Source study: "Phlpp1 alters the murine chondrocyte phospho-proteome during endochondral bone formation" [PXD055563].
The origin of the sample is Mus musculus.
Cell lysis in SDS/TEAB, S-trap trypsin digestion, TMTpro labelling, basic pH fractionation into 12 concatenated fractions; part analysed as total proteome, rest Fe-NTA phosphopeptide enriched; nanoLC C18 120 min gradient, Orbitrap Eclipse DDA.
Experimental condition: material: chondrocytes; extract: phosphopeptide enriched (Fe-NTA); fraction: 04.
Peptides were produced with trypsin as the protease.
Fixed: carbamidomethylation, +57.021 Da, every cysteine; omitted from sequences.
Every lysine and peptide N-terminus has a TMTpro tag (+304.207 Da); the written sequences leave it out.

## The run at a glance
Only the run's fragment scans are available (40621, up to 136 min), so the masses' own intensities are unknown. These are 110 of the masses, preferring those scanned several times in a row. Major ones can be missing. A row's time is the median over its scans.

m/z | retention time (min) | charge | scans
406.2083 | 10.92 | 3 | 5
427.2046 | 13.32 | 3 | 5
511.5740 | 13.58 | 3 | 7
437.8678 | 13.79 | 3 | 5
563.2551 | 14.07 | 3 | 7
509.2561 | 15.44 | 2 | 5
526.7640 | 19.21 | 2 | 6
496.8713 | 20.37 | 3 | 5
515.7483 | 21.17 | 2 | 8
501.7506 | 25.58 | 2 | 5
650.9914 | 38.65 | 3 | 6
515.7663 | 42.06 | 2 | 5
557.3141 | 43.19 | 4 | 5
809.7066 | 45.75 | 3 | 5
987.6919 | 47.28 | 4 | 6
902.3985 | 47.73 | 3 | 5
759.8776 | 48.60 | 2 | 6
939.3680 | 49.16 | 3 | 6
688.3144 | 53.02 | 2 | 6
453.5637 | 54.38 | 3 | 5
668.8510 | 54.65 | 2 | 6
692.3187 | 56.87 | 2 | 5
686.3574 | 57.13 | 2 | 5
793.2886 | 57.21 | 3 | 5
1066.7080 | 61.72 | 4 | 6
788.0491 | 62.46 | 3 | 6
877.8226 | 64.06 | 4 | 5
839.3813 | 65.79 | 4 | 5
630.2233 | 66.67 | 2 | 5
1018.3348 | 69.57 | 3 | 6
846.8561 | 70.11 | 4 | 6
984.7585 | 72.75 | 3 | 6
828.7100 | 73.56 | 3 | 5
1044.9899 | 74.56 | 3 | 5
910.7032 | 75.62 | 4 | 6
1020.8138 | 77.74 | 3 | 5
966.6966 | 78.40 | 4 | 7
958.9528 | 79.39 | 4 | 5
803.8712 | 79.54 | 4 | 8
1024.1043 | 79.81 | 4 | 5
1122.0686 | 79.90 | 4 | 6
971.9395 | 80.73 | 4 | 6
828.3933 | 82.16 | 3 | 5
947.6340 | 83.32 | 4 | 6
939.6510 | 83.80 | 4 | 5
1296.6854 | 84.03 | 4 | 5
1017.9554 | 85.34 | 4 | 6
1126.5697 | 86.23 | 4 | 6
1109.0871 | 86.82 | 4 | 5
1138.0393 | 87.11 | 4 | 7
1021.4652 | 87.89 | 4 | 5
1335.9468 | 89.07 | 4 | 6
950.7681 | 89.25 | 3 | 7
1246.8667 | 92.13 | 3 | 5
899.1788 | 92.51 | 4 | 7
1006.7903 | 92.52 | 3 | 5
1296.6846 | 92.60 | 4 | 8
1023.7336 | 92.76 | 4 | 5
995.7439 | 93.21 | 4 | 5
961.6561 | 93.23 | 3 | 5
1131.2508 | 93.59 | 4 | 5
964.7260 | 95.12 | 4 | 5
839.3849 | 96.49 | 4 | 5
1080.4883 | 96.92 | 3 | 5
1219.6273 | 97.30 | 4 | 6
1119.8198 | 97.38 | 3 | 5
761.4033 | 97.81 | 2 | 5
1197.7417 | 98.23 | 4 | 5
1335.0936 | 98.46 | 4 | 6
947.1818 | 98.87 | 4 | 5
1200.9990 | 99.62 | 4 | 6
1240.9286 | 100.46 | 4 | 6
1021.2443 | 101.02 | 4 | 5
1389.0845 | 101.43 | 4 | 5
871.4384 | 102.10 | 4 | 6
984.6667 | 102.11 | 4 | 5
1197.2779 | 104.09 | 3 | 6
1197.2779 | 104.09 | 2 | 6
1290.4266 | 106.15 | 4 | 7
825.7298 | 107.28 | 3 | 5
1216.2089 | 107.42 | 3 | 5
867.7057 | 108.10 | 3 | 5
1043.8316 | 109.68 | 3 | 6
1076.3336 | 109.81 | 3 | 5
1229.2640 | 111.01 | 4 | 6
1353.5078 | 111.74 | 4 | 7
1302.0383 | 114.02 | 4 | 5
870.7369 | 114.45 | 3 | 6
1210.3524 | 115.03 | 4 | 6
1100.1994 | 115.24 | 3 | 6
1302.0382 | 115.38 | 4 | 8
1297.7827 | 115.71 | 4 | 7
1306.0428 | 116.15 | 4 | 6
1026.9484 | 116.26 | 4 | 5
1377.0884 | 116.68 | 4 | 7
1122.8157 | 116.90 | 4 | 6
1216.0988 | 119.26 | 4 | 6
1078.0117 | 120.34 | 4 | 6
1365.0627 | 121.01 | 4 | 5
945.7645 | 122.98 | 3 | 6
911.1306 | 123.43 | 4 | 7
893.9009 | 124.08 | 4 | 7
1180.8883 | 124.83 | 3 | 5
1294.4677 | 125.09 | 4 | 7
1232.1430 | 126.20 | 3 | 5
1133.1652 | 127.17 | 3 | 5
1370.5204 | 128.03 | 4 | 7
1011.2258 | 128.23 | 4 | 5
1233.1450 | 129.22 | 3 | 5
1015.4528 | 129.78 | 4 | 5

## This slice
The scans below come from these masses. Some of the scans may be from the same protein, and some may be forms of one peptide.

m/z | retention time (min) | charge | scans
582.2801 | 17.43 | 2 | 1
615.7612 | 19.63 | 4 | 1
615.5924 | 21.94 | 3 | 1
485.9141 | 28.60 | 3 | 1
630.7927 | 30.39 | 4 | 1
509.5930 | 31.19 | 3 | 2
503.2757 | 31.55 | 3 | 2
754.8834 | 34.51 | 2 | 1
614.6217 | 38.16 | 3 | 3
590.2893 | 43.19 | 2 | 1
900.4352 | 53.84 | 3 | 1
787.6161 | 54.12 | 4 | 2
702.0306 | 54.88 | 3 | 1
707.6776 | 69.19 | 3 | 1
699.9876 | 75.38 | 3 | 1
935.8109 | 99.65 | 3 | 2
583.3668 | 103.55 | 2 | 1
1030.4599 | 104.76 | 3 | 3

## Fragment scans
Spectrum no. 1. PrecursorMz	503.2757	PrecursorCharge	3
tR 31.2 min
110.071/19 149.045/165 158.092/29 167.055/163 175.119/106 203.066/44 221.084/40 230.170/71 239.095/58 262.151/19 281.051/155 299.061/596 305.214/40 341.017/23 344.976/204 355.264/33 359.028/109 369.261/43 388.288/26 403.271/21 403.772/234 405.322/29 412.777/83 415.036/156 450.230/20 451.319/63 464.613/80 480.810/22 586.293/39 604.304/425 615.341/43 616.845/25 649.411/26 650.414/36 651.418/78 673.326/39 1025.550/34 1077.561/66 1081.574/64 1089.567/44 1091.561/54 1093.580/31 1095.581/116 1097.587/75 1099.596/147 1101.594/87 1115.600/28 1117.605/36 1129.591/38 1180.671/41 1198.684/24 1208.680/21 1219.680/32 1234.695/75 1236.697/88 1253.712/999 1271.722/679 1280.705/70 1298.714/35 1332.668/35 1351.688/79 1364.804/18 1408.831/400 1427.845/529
Leading candidate: KS[Phospho]PGSTSR
Reliability: probable, 90%
Other candidates: none close
From: Cyclin-dependent kinase 12 (Cdk12, Q14AX6) (or a close relative)
Annotated peaks:
175.119 → y1 +R
262.151 → y2 +S
450.230 → y4 +ST
604.304 → y6 +PG
369.261 → b1++ +K
158.092 → y1-NH3
586.293 → y6-H2O
673.326 → y7-H3PO4
403.772 → b2-H3PO4++
480.810 → b4-H3PO4++
305.214 → tag ion

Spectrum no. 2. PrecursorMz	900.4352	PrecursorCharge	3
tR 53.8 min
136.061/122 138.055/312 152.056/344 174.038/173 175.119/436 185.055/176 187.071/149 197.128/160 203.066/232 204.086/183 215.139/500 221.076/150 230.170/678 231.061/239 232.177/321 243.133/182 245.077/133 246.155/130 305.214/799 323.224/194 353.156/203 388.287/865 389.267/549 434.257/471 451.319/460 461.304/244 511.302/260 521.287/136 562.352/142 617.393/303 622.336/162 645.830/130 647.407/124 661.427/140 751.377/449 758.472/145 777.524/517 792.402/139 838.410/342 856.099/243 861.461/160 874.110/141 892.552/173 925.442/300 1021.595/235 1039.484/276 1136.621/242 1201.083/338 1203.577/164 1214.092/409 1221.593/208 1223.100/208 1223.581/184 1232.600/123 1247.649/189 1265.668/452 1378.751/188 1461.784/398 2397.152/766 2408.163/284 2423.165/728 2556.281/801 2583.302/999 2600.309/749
Leading candidate: ESTESSNTT[Phospho]IEDEDVKAR
Reliability: probable, 90%
Other candidates: ESTESSNT[Phospho]TIEDEDVKAR (outside chance, 10%)
Positional isomers that this scan does not fully resolve.
From: Calcium/calmodulin-dependent protein kinase type II subunit delta (Camk2d, Q6PHZ2)
Annotated peaks for the leading candidate:
175.119 → y1 +R
246.155 → y2 +A
777.524 → y4 +VK
389.267 → y4++
892.552 → y5 +D
1021.595 → y6 +E
511.302 → y6++
1136.621 → y7 +D
1265.668 → y8 +E
1378.751 → y9 +I
434.257 → b1 +E
521.287 → b2 +S
622.336 → b3 +T
751.377 → b4 +E
838.410 → b5 +S
925.442 → b6 +S
1039.484 → b7 +N
661.427 → y3-NH3
1247.649 → y8-H2O
1461.784 → y10-H3PO4
1214.092 → b17-H3PO4++
647.407 → internal DVK
305.214 → tag ion

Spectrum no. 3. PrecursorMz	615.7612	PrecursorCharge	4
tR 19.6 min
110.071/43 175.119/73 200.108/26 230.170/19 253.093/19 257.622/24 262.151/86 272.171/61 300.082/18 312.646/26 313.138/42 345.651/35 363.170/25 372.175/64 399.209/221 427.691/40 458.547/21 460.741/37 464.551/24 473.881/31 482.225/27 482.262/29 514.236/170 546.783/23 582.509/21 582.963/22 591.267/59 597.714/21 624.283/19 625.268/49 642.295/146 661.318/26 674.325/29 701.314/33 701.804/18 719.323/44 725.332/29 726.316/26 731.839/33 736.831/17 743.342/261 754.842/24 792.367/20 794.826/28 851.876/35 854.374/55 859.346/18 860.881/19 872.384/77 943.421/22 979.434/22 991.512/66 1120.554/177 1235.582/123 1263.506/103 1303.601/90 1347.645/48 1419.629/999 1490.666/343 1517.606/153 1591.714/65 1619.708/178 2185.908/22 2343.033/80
Leading candidate: SERENAEDS[Phospho]DAETQDHSR
Reliability: secure, 99%
Other candidates: none close
From: Oxysterol-binding protein-related protein 5 (Osbpl5, Q9ER64)
Annotated peaks:
175.119 → y1 +R
262.151 → y2 +S
399.209 → y3 +H
200.108 → y3++
514.236 → y4 +D
257.622 → y4++
642.295 → y5 +Q
743.342 → y6 +T
372.175 → y6++
872.384 → y7 +E
943.421 → y8 +A
460.741 → b5++
991.512 → b6 +A
1120.554 → b7 +E
1235.582 → b8 +D
1517.606 → b10 +S[Phospho]D
794.826 → b11++ +A
859.346 → b12++ +E
624.283 → y5-H2O
625.268 → y5-NH3
312.646 → y5-H2O++
313.138 → y5-NH3++
725.332 → y6-H2O
726.316 → y6-NH3
363.170 → y6-H2O++
854.374 → y7-H2O
427.691 → y7-H2O++
1419.629 → b10-H3PO4
1490.666 → b11-H3PO4
1619.708 → b12-H3PO4
860.881 → b13-H3PO4++
591.267 → precursor-H3PO4++++
253.093 → internal DH
110.071 → immonium H

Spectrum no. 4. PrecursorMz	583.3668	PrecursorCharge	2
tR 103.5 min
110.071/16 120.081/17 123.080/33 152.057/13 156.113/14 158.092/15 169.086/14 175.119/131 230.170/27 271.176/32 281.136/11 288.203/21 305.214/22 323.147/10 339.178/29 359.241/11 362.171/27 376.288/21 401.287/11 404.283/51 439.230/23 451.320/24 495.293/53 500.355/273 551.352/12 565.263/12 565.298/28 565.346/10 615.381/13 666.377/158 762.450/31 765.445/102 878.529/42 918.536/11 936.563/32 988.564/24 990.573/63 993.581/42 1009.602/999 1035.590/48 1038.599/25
Leading candidate: VFDVIIR
Reliability: secure, 99%
Other candidates: none close
From: Histidine--tRNA ligase, cytoplasmic (Hars1, Q61035)
Annotated peaks:
175.119 → y1 +R
288.203 → y2 +I
401.287 → y3 +I
500.355 → y4 +V
615.381 → y5 +D
762.450 → y6 +F
404.283 → b1 +V
551.352 → b2 +F
666.377 → b3 +D
765.445 → b4 +V
878.529 → b5 +I
158.092 → y1-NH3
271.176 → y2-NH3
376.288 → a1
362.171 → internal FDV
120.081 → immonium F
305.214 → tag ion

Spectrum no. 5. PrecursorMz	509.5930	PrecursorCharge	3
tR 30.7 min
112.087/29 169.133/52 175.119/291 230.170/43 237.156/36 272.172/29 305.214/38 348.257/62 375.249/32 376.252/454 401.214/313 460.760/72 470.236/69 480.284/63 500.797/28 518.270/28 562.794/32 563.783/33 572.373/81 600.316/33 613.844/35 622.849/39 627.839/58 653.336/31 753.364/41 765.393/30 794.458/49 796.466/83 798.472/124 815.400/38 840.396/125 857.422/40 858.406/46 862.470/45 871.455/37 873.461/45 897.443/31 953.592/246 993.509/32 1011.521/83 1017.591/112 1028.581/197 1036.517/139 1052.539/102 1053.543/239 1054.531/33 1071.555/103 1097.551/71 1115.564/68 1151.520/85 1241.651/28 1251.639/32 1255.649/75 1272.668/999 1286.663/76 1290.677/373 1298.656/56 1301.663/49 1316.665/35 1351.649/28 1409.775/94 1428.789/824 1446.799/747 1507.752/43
Leading candidate: APVSGSRS[Phospho]PER
Reliability: secure, 98%
Other candidates: none close
From: NF-kappa-B-activating protein (Nkap, Q9D0F4)
Annotated peaks:
175.119 → y1 +R
401.214 → y3 +PE
1151.520 → y10
376.252 → b1 +A
572.373 → b3 +PV
480.284 → b7++
563.783 → b8++ +S[Phospho]
470.236 → y4-H3PO4
857.422 → y8-H3PO4
1053.543 → y10-H3PO4
1028.581 → b8-H3PO4
627.839 → b10-H3PO4++
348.257 → a1
112.087 → immonium R-NH3
305.214 → tag ion

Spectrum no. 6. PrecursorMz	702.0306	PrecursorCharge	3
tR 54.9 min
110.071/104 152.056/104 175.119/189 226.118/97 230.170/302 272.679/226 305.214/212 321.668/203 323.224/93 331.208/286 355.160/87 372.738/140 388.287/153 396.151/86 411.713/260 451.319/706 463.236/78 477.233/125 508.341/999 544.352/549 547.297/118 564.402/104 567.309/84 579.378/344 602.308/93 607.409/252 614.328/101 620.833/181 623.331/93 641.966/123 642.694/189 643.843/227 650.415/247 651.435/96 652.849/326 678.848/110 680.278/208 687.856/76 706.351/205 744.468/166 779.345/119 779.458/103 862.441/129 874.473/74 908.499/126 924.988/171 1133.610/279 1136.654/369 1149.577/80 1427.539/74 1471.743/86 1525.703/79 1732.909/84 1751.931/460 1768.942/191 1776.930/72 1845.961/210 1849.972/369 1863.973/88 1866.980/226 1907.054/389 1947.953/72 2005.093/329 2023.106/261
Leading candidate: RT[Phospho]PTMPQEEAAGK
Reliability: secure, 99%
Other candidates: none close
From: a variant or close relative of Cyclin-dependent kinase 12 (Cdk12, Q14AX6)
Annotated peaks:
451.319 → y1 +K
508.341 → y2 +G
579.378 → y3 +A
650.415 → y4 +A
779.458 → y5 +E
908.499 → y6 +E
1133.610 → y8 +PQ
567.309 → y8++
321.668 → b2++ +RT[Phospho]
1525.703 → b10
544.352 → b2-H3PO4
272.679 → b2-H3PO4++
411.713 → b4-H2O++
477.233 → b5-H2O++
678.848 → b9-H3PO4++
614.328 → a2
355.160 → internal PQE
305.214 → tag ion

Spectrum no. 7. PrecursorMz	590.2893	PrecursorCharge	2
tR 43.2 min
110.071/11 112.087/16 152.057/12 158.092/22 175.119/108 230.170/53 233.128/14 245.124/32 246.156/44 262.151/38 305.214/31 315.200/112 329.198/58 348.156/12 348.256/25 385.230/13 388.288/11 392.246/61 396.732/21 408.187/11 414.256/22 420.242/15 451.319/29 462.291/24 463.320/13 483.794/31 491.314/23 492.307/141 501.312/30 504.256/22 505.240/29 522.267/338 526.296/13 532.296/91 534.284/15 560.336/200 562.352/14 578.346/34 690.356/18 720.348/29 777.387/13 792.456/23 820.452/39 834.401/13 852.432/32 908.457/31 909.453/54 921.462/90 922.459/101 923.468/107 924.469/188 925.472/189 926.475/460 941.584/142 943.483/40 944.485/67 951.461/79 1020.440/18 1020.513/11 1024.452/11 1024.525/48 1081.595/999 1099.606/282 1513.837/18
Leading candidate: SVS[Phospho]PYSR
Reliability: probable, 90%
Other candidates: none close
From: Cyclin-dependent kinase 12 (Cdk12, Q14AX6)
Annotated peaks:
175.119 → y1 +R
262.151 → y2 +S
522.267 → y4 +PY
392.246 → b1 +S
491.314 → b2 +V
158.092 → y1-NH3
245.124 → y2-NH3
408.187 → y3-NH3
504.256 → y4-H2O
505.240 → y4-NH3
690.356 → y6-H3PO4
560.336 → b3-H3PO4
820.452 → b5-H3PO4
463.320 → a2
112.087 → immonium R-NH3
305.214 → tag ion

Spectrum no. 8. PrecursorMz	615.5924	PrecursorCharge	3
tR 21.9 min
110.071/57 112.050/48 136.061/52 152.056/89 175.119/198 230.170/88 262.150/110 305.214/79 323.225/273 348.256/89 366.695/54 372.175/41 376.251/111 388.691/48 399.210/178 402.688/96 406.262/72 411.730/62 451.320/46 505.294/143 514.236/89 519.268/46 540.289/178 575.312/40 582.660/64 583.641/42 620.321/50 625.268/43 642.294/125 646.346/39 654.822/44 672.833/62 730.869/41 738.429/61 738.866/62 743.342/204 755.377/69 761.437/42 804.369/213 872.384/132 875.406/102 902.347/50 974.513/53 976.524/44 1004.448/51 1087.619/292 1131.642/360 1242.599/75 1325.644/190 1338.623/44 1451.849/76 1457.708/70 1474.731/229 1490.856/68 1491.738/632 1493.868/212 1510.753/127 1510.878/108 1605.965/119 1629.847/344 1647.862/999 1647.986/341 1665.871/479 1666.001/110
Against scan 3, this peptide measures about 615.26 Da lighter. Recurring here: that scan's y1, y2, y3, y4, y5, y6, y6++ and y7. Shifted by that mass: that scan's b6 to 376.251 (b1 here), b7 to 505.294 (b2 here), b8 to 620.321 (b3 here), b10 to 902.347 (b5 here).
Leading candidate: AEDS[Phospho]DAETQDHSR
Reliability: secure, 99%
Other candidates: none close
From: Oxysterol-binding protein-related protein 5 (Osbpl5, Q9ER64)
Annotated peaks:
175.119 → y1 +R
262.150 → y2 +S
399.210 → y3 +H
514.236 → y4 +D
642.294 → y5 +Q
743.342 → y6 +T
372.175 → y6++
872.384 → y7 +E
376.251 → b1 +A
505.294 → b2 +E
620.321 → b3 +D
902.347 → b5 +S[Phospho]D
625.268 → y5-NH3
804.369 → b5-H3PO4
875.406 → b6-H3PO4
1004.448 → b7-H3PO4
348.256 → a1
110.071 → immonium H
305.214 → tag ion

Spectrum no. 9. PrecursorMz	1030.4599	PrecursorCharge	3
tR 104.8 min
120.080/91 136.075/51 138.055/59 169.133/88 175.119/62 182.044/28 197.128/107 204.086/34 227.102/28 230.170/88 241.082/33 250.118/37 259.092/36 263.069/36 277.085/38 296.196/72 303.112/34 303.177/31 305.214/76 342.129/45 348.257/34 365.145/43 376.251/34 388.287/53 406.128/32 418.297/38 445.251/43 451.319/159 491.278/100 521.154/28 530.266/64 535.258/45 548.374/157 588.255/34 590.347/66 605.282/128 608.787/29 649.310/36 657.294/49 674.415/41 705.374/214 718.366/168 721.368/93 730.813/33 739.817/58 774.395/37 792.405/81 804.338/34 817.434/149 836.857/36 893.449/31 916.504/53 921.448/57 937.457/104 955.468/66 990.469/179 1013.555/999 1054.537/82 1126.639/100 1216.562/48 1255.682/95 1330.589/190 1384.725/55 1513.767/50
Leading candidate: ADVDSES[Phospho]PEDM[Oxidation]EEEIPVVICAAAGR
Reliability: secure, 99%
Other candidates: none close
From: Glycosyltransferase 8 domain-containing protein 2 (Glt8d2, Q640P4)
Annotated peaks:
175.119 → y1 +R
303.177 → y3 +AG
445.251 → y5 +AA
605.282 → y6 +C
718.366 → y7 +I
817.434 → y8 +V
916.504 → y9 +V
1013.555 → y10 +P
1126.639 → y11 +I
1255.682 → y12 +E
1384.725 → y13 +E
1513.767 → y14 +E
376.251 → b1 +A
491.278 → b2 +D
590.347 → b3 +V
705.374 → b4 +D
792.405 → b5 +S
921.448 → b6 +E
588.255 → y6-NH3
774.395 → b5-H2O
990.469 → b7-H3PO4
1216.562 → b9-H3PO4
348.257 → a1
893.449 → a6
169.133 → internal PV-CO
197.128 → internal PV
227.102 → internal PE
241.082 → internal EE-H2O
259.092 → internal EE
263.069 → internal DM[Oxidation]
277.085 → internal M[Oxidation]E
296.196 → internal PVV
303.112 → internal CAA
342.129 → internal PED
406.128 → internal M[Oxidation]EE
521.154 → internal EDM[Oxidation]E
305.214 → tag ion

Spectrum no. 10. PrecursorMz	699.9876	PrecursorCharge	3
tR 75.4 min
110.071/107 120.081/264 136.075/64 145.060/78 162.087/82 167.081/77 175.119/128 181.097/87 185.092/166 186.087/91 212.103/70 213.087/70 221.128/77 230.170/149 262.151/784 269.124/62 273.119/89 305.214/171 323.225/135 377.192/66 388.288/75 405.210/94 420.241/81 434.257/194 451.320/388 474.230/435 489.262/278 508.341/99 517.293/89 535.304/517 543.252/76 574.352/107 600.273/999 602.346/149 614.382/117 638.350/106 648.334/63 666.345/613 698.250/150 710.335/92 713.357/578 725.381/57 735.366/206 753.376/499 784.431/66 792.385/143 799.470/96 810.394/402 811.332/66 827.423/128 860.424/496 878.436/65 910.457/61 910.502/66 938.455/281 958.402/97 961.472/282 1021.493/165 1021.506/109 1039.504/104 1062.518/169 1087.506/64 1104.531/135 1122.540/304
Leading candidate: ETMSGQTTFLGS[Phospho]PDSR
Reliability: secure, 99%
Other candidates: none close
From: Oxysterol-binding protein-related protein 5 (Osbpl5, Q9ER64)
Annotated peaks:
175.119 → y1 +R
262.151 → y2 +S
474.230 → y4 +PD
698.250 → y6 +GS[Phospho]
811.332 → y7 +L
958.402 → y8 +F
434.257 → b1 +E
535.304 → b2 +T
666.345 → b3 +M
753.376 → b4 +S
810.394 → b5 +G
938.455 → b6 +Q
1039.504 → b7 +T
543.252 → y5-H3PO4
600.273 → y6-H3PO4
713.357 → y7-H3PO4
860.424 → y8-H3PO4
961.472 → y9-H3PO4
1062.518 → y10-H3PO4
517.293 → b2-H2O
648.334 → b3-H2O
735.366 → b4-H2O
792.385 → b5-H2O
1021.493 → b7-H2O
1122.540 → b8-H2O
638.350 → a3
725.381 → a4
910.457 → a6
145.060 → internal SG
185.092 → internal PD-CO
186.087 → internal GQ
213.087 → internal PD
273.119 → internal SGQ
120.081 → immonium F
305.214 → tag ion

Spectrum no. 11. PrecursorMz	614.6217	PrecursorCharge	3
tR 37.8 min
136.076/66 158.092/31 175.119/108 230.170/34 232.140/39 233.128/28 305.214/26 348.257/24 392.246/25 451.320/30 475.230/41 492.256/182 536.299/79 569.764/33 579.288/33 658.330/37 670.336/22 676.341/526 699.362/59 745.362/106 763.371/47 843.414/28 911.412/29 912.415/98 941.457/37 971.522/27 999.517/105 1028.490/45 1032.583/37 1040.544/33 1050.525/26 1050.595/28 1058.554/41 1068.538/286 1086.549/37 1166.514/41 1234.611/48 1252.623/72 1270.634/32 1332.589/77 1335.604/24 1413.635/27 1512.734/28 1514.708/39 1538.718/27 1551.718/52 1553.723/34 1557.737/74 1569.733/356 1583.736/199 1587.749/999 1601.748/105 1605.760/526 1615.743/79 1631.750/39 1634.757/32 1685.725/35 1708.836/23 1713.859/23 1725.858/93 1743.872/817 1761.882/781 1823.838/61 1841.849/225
Leading candidate: SGSYSGRS[Phospho]PSPYGR
Reliability: secure, 98%
Other candidates: none close
From: Cyclin-dependent kinase 12 (Cdk12, Q14AX6)
Annotated peaks:
175.119 → y1 +R
232.140 → y2 +G
492.256 → y4 +PY
579.288 → y5 +S
676.341 → y6 +P
392.246 → b1 +S
536.299 → b3 +GS
699.362 → b4 +Y
843.414 → b6 +SG
999.517 → b7 +R
1166.514 → b8 +S[Phospho]
158.092 → y1-NH3
475.230 → y4-NH3
658.330 → y6-H2O
745.362 → y7-H3PO4
1068.538 → b8-H3PO4
1252.623 → b10-H3PO4
1332.589 → b10-H2O
1512.734 → b12-H3PO4
971.522 → a7
1841.849 → precursor
136.076 → immonium Y
305.214 → tag ion

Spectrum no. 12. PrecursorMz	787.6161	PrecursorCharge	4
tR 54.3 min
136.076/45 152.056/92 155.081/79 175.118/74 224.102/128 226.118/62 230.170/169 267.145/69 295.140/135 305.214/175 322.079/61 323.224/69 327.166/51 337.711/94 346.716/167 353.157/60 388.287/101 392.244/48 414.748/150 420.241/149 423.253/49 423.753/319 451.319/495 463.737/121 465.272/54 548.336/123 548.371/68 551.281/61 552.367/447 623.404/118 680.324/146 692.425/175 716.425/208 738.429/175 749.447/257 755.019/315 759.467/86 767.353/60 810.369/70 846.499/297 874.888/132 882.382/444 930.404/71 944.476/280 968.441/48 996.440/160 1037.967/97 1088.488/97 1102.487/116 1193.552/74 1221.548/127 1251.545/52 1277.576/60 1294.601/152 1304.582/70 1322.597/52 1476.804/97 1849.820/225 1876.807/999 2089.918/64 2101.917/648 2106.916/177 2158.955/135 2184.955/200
Leading candidate: DMESN[Deamidated]GPSQPRDEEPQTPGS[Phospho]ATK
Reliability: probable, 90%
Other candidates: none close
From: Oxysterol-binding protein-related protein 5 (Osbpl5, Q9ER64)
Annotated peaks:
451.319 → y1 +K
552.367 → y2 +T
623.404 → y3 +A
944.476 → y6 +PGS[Phospho]
420.241 → b1 +D
551.281 → b2 +M
680.324 → b3 +E
767.353 → b4 +S
882.382 → b5 +N[Deamidated]
1251.545 → b9
810.369 → b12++ +PRD
874.888 → b13++ +E
1102.487 → b17++
692.425 → y4-H3PO4
346.716 → y4-H3PO4++
749.447 → y5-H3PO4
846.499 → y6-H3PO4
423.753 → y6-H3PO4++
463.737 → y6-H2O++
930.404 → b14-H2O++
392.244 → a1
322.079 → internal PGS[Phospho]
327.166 → internal PQT
305.214 → tag ion

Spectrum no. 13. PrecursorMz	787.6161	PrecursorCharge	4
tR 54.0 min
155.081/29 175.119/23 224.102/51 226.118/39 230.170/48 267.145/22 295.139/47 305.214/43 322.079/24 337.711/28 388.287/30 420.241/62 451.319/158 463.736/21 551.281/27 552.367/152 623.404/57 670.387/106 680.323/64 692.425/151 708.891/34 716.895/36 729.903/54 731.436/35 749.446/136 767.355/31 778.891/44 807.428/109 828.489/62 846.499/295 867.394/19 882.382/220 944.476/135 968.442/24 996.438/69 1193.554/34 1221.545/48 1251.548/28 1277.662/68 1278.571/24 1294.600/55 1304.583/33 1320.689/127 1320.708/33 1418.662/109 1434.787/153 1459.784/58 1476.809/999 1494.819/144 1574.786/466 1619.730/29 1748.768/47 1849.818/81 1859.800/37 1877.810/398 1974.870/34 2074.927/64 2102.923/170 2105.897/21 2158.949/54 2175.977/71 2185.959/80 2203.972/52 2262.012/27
Same precursor as scan 12 and at about the same time. Shared peaks include that scan's b3, b4, b5, b9, y1, y2, y3 and y6.
Leading candidate: DMESN[Deamidated]GPSQPRDEEPQTPGS[Phospho]ATK
Reliability: probable, 90%
Other candidates: none close
From: Oxysterol-binding protein-related protein 5 (Osbpl5, Q9ER64)
Annotated peaks:
451.319 → y1 +K
552.367 → y2 +T
623.404 → y3 +A
944.476 → y6 +PGS[Phospho]
420.241 → b1 +D
551.281 → b2 +M
680.323 → b3 +E
767.355 → b4 +S
882.382 → b5 +N[Deamidated]
1251.548 → b9
1619.730 → b12 +PRD
1748.768 → b13 +E
1877.810 → b14 +E
1974.870 → b15 +P
2102.923 → b16 +Q
2203.972 → b17 +T
692.425 → y4-H3PO4
749.446 → y5-H3PO4
846.499 → y6-H3PO4
463.736 → y6-H2O++
1859.800 → b14-H2O
2185.959 → b17-H2O
1849.818 → a14
2074.927 → a16
2175.977 → a17
322.079 → internal PGS[Phospho]
305.214 → tag ion

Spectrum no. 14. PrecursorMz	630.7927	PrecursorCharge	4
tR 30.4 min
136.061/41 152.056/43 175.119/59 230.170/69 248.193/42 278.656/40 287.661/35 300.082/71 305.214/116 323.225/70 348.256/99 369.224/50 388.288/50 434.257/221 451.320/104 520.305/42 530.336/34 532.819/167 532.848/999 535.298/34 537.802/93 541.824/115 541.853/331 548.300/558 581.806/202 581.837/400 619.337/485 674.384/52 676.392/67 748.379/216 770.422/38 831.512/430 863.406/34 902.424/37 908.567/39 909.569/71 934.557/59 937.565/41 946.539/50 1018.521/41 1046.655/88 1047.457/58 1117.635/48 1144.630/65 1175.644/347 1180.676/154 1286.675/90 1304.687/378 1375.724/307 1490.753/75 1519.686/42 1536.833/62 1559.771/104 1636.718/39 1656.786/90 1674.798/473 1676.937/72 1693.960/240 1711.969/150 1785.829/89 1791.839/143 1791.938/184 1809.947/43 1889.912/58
Leading candidate: ENAEDS[Phospho]DAETQDHSRK
Reliability: secure, 99%
Other candidates: none close
From: Oxysterol-binding protein-related protein 5 (Osbpl5, Q9ER64)
Annotated peaks:
451.320 → y1 +K
831.512 → y4 +HSR
946.539 → y5 +D
537.802 → y6++ +Q
1175.644 → y7 +T
1304.687 → y8 +E
1375.724 → y9 +A
1490.753 → y10 +D
434.257 → b1 +E
548.300 → b2 +N
619.337 → b3 +A
748.379 → b4 +E
863.406 → b5 +D
1286.675 → y8-H2O
1559.771 → y11-H3PO4
1674.798 → y12-H3PO4
902.424 → y13-H3PO4++
1047.457 → b7-H3PO4
520.305 → a2
305.214 → tag ion

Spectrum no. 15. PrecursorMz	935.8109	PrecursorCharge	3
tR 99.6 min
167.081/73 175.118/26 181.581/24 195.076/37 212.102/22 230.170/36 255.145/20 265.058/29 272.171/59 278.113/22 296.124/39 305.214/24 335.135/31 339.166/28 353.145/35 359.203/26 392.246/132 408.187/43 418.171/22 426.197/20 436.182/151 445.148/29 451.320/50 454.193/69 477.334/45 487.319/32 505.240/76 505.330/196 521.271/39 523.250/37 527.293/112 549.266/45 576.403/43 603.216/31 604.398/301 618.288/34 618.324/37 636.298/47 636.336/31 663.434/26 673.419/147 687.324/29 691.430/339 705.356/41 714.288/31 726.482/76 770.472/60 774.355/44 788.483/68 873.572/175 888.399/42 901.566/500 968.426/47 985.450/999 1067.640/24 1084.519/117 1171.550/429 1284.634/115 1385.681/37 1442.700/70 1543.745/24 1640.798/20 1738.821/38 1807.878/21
Leading candidate: SLVSPIPS[Phospho]PTGTISVPNSCPASPR
Reliability: secure, 99%
Other candidates: none close
From: Forkhead box protein K1 (Foxk1, P42128)
Annotated peaks:
175.118 → y1 +R
272.171 → y2 +P
359.203 → y3 +S
527.293 → y5 +PA
687.324 → y6 +C
774.355 → y7 +S
888.399 → y8 +N
985.450 → y9 +P
1084.519 → y10 +V
1171.550 → y11 +S
1284.634 → y12 +I
1385.681 → y13 +T
1442.700 → y14 +G
1543.745 → y15 +T
1640.798 → y16 +P
392.246 → b1 +S
505.330 → b2 +L
604.398 → b3 +V
691.430 → b4 +S
788.483 → b5 +P
901.566 → b6 +I
255.145 → y2-NH3
968.426 → y9-NH3
487.319 → b2-H2O
673.419 → b4-H2O
770.472 → b5-H2O
1067.640 → b8-H3PO4
477.334 → a2
576.403 → a3
663.434 → a4
873.572 → a6
212.102 → internal PN
265.058 → internal PS[Phospho]
305.214 → tag ion

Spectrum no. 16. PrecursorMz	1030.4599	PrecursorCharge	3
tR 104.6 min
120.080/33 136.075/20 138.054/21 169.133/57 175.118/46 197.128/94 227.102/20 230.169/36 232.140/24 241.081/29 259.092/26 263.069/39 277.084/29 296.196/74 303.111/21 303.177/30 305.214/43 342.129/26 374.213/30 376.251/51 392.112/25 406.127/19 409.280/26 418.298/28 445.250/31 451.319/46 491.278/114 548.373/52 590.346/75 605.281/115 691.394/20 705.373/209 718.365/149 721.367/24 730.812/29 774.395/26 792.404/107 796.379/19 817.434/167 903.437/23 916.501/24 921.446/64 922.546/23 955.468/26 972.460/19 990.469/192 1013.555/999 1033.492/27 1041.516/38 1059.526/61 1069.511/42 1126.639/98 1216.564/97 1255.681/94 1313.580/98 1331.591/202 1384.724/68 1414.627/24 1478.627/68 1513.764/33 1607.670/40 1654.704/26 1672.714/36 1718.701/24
The same precursor as scan 9 and at about the same time. The peaks in common include scan 9's y7, y8, y9, y10, y11, y12, y13 and y14.
Leading candidate: ADVDSES[Phospho]PEDM[Oxidation]EEEIPVVICAAAGR
Reliability: secure, 99%
Other candidates: none close
From: Glycosyltransferase 8 domain-containing protein 2 (Glt8d2, Q640P4)
Annotated peaks:
175.118 → y1 +R
232.140 → y2 +G
303.177 → y3 +A
374.213 → y4 +A
445.250 → y5 +A
605.281 → y6 +C
718.365 → y7 +I
817.434 → y8 +V
916.501 → y9 +V
1013.555 → y10 +P
1126.639 → y11 +I
1255.681 → y12 +E
1384.724 → y13 +E
1513.764 → y14 +E
376.251 → b1 +A
491.278 → b2 +D
590.346 → b3 +V
705.373 → b4 +D
792.404 → b5 +S
921.446 → b6 +E
774.395 → b5-H2O
903.437 → b6-H2O
990.469 → b7-H3PO4
1216.564 → b9-H3PO4
1331.591 → b10-H3PO4
1478.627 → b11-H3PO4
1607.670 → b12-H3PO4
169.133 → internal PV-CO
197.128 → internal PV
227.102 → internal PE
241.081 → internal EE-H2O
259.092 → internal EE
263.069 → internal DM[Oxidation]
277.084 → internal M[Oxidation]E
296.196 → internal PVV
303.111 → internal CAA
342.129 → internal PED
392.112 → internal EDM[Oxidation]
406.127 → internal M[Oxidation]EE
409.280 → internal IPVV
305.214 → tag ion

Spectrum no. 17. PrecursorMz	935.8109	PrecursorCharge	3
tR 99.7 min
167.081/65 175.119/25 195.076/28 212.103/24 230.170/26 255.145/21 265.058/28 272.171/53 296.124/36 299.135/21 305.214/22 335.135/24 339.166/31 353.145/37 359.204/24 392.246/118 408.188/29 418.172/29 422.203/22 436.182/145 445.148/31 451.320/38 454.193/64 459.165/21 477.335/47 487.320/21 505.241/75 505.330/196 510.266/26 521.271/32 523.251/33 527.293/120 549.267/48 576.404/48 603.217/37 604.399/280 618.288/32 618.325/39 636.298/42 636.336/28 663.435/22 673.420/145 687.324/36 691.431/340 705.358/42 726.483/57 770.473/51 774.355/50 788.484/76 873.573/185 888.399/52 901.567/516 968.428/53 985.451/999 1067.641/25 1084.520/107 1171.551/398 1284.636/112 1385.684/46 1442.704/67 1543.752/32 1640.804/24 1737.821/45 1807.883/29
Same precursor as scan 15 and at about the same time. Shared peaks include that scan's y9, y10, y11, y12, y13, y14, y15 and y16.
Leading candidate: SLVSPIPS[Phospho]PTGTISVPNSCPASPR
Reliability: secure, 99%
Other candidates: none close
From: Forkhead box protein K1 (Foxk1, P42128)
Annotated peaks:
175.119 → y1 +R
272.171 → y2 +P
359.204 → y3 +S
527.293 → y5 +PA
687.324 → y6 +C
774.355 → y7 +S
888.399 → y8 +N
985.451 → y9 +P
1084.520 → y10 +V
1171.551 → y11 +S
1284.636 → y12 +I
1385.684 → y13 +T
1442.704 → y14 +G
1543.752 → y15 +T
1640.804 → y16 +P
392.246 → b1 +S
505.330 → b2 +L
604.399 → b3 +V
691.431 → b4 +S
788.484 → b5 +P
901.567 → b6 +I
255.145 → y2-NH3
510.266 → y5-NH3
968.428 → y9-NH3
487.320 → b2-H2O
673.420 → b4-H2O
770.473 → b5-H2O
1067.641 → b8-H3PO4
477.335 → a2
576.404 → a3
663.435 → a4
873.573 → a6
212.103 → internal PN
265.058 → internal PS[Phospho]
299.135 → internal PNS
459.165 → internal PNSC
305.214 → tag ion

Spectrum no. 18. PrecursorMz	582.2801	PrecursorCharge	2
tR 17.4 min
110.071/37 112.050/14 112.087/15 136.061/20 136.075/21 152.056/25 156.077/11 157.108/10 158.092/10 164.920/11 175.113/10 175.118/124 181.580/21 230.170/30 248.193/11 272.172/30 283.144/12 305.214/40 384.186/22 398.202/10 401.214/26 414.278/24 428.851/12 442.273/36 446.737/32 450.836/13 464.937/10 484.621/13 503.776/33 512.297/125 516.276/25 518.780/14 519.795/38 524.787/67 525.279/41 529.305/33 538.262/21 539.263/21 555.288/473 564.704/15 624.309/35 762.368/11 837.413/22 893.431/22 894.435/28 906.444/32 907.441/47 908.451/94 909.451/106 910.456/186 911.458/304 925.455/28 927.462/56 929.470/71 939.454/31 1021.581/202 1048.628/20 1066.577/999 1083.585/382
Leading candidate: HS[Phospho]PGPER
Reliability: probable, 95%
Other candidates: none close
From: CAP-Gly domain-containing linker protein 2 (Clip2, Q9Z0H8)
Annotated peaks:
175.118 → y1 +R
401.214 → y3 +PE
555.288 → y5 +PG
442.273 → b1 +H
157.108 → y1-H2O
158.092 → y1-NH3
384.186 → y3-NH3
538.262 → y5-NH3
624.309 → y6-H3PO4
414.278 → a1
110.071 → immonium H
112.087 → immonium R-NH3
305.214 → tag ion

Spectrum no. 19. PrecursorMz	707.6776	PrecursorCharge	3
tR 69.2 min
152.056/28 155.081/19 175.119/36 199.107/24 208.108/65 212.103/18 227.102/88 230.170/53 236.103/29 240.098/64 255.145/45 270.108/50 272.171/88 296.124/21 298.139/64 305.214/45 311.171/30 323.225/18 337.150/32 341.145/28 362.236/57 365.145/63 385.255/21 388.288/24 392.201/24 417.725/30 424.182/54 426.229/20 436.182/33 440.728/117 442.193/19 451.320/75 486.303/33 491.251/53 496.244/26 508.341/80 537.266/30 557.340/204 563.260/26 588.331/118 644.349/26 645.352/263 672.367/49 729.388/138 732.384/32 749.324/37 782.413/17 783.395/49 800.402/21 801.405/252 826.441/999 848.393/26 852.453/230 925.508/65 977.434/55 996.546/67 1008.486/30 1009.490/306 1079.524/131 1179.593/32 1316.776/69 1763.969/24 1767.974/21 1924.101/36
Leading candidate: GPEGSS[Phospho]PEAVPGDATIPR
Reliability: secure, 98%
Other candidates: none close
From: Polyamine-modulated factor 1 (Pmf1, Q9CPV5)
Annotated peaks:
175.119 → y1 +R
272.171 → y2 +P
385.255 → y3 +I
486.303 → y4 +T
557.340 → y5 +A
672.367 → y6 +D
729.388 → y7 +G
826.441 → y8 +P
925.508 → y9 +V
996.546 → y10 +A
362.236 → b1 +G
588.331 → b3 +PE
645.352 → b4 +G
732.384 → b5 +S
255.145 → y2-NH3
801.405 → b6-H3PO4
155.081 → internal PG
199.107 → internal PE-CO
227.102 → internal PE
270.108 → internal PGD
298.139 → internal PEA
341.145 → internal PGDA
442.193 → internal PGDAT
305.214 → tag ion

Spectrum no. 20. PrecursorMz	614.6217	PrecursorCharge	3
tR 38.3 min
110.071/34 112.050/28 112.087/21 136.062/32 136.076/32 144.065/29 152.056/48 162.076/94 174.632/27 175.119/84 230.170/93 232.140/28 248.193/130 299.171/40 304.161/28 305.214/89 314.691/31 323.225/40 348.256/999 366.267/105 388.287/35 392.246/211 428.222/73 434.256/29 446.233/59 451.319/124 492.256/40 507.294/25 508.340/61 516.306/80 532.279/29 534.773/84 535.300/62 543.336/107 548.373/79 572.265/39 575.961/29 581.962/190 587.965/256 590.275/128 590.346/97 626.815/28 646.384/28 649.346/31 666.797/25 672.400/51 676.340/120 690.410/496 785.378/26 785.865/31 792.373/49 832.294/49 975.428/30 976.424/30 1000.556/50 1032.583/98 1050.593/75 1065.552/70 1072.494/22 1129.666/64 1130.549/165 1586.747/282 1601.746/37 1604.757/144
The same precursor as scan 11 and at about the same time. Shared peaks include scan 11's b1, y1, y2, y4 and y6.
Leading candidate: SGSYSGRS[Phospho]PSPYGR
Reliability: favoured, 70%
Other candidates: SGS[Phospho]YSGRSPSPYGR (outside chance, 10%); SGSYS[Phospho]GRSPSPYGR (outside chance, 5%)
Positional isomers that this scan does not fully resolve.
From: Cyclin-dependent kinase 12 (Cdk12, Q14AX6)
Annotated peaks for the leading candidate:
175.119 → y1 +R
232.140 → y2 +G
492.256 → y4 +PY
676.340 → y6 +PS
392.246 → b1 +S
534.773 → b8-H3PO4++
626.815 → b10-H3PO4++
666.797 → b10-H2O++
785.378 → b13-H3PO4++
581.962 → precursor-H3PO4+++
112.087 → immonium R-NH3
136.076 → immonium Y
305.214 → tag ion

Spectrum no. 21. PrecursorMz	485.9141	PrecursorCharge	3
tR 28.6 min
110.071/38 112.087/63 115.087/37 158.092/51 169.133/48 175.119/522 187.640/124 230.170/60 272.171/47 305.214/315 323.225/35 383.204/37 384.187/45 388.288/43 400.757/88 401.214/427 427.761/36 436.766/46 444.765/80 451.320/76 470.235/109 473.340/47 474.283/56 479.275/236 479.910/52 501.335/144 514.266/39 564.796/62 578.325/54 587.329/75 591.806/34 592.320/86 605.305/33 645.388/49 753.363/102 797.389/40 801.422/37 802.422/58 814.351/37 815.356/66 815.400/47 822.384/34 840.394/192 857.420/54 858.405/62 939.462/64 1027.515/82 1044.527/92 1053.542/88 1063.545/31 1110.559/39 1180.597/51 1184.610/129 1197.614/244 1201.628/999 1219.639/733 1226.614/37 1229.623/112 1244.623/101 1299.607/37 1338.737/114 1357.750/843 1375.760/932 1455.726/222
Relative to scan 5, this peptide measures about 71.04 Da lighter. Recurring here: scan 5's y1 and y3. Moved by the same mass, divided by the ion's charge: that scan's b3 to 501.335 (b2 here), b7++ to 444.765 (b6++ here).
Leading candidate: PVSGSRS[Phospho]PER
Reliability: secure, 99%
Other candidates: none close
From: NF-kappa-B-activating protein (Nkap, Q9D0F4)
Annotated peaks:
175.119 → y1 +R
401.214 → y3 +PE
501.335 → b2 +PV
645.388 → b4 +SG
444.765 → b6++ +SR
158.092 → y1-NH3
383.204 → y3-H2O
384.187 → y3-NH3
470.235 → y4-H3PO4
857.420 → y8-H3PO4
479.275 → b7-H3PO4++
592.320 → b9-H3PO4++
473.340 → a2
479.910 → precursor-H2O+++
1455.726 → precursor
112.087 → immonium R-NH3
305.214 → tag ion

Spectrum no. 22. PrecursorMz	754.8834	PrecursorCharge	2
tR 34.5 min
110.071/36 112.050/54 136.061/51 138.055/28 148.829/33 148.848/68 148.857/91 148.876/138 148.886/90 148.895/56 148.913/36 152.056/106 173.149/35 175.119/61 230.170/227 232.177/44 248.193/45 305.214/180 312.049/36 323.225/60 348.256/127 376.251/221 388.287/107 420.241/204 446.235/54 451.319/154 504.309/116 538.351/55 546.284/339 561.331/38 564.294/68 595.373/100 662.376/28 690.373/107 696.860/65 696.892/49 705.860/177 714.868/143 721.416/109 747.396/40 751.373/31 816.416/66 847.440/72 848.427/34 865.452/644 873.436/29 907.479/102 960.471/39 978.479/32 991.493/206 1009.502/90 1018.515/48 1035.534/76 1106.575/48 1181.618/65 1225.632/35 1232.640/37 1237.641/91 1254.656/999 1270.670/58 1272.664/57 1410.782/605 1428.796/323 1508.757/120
Leading candidate: AQGEGS[Phospho]GSK
Reliability: secure, 99%
Other candidates: none close
From: E3 ubiquitin-protein ligase ZNF598 (Znf598, Q80YR4)
Annotated peaks:
451.319 → y1 +K
538.351 → y2 +S
595.373 → y3 +G
376.251 → b1 +A
504.309 → b2 +Q
561.331 → b3 +G
690.373 → b4 +E
747.396 → b5 +G
721.416 → y5-H3PO4
907.479 → y7-H3PO4
1035.534 → y8-H3PO4
816.416 → b6-H3PO4
873.436 → b7-H3PO4
960.471 → b8-H3PO4
348.256 → a1
662.376 → a4
1508.757 → precursor
305.214 → tag ion

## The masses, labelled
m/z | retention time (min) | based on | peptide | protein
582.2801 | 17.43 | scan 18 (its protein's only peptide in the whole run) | HS[Phospho]PGPER | Clip2 (rests on one peptide)
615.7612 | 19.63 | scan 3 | SERENAEDS[Phospho]DAETQDHSR | Osbpl5
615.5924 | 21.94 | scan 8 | AEDS[Phospho]DAETQDHSR | Osbpl5
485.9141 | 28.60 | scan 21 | PVSGSRS[Phospho]PER | Nkap
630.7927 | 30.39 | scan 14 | ENAEDS[Phospho]DAETQDHSRK | Osbpl5
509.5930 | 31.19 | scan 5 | APVSGSRS[Phospho]PER | Nkap
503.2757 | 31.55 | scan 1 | KS[Phospho]PGSTSR | Cdk12 (or a close relative)
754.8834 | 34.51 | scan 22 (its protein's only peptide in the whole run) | AQGEGS[Phospho]GSK | Znf598 (rests on one peptide)
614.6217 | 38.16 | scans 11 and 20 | SGSYSGRS[Phospho]PSPYGR | Cdk12
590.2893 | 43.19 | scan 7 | SVS[Phospho]PYSR | Cdk12
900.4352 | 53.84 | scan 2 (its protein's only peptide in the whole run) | ESTESSNTT[Phospho]IEDEDVKAR (site uncertain) | Camk2d (rests on one peptide)
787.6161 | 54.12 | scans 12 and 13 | DMESN[Deamidated]GPSQPRDEEPQTPGS[Phospho]ATK | Osbpl5
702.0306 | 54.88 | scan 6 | RT[Phospho]PTMPQEEAAGK | a variant or close relative of Cdk12
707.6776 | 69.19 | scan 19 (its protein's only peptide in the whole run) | GPEGSS[Phospho]PEAVPGDATIPR | Pmf1 (rests on one peptide)
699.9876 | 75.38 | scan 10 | ETMSGQTTFLGS[Phospho]PDSR | Osbpl5
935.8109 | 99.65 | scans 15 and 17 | SLVSPIPS[Phospho]PTGTISVPNSCPASPR | Foxk1
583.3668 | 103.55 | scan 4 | VFDVIIR | Hars1
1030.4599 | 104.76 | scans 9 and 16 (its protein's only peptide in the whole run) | ADVDSES[Phospho]PEDM[Oxidation]EEEIPVVICAAAGR | Glt8d2 (rests on one peptide)

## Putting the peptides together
- Scans 1, 6, 7, 11 and 20: 4 peptides of Cyclin-dependent kinase 12 (Cdk12, Q14AX6) or of its close relatives.
- Scans 3, 8, 10, 12, 13 and 14: 5 peptides of Oxysterol-binding protein-related protein 5 (Osbpl5, Q9ER64). These scans cover residues 48-70, 303-321 and 735-750 of its 874 residues.
- Scans 5 and 21: 2 peptides of NF-kappa-B-activating protein (Nkap, Q9D0F4). These scans cover residues 2-12 of its 415 residues.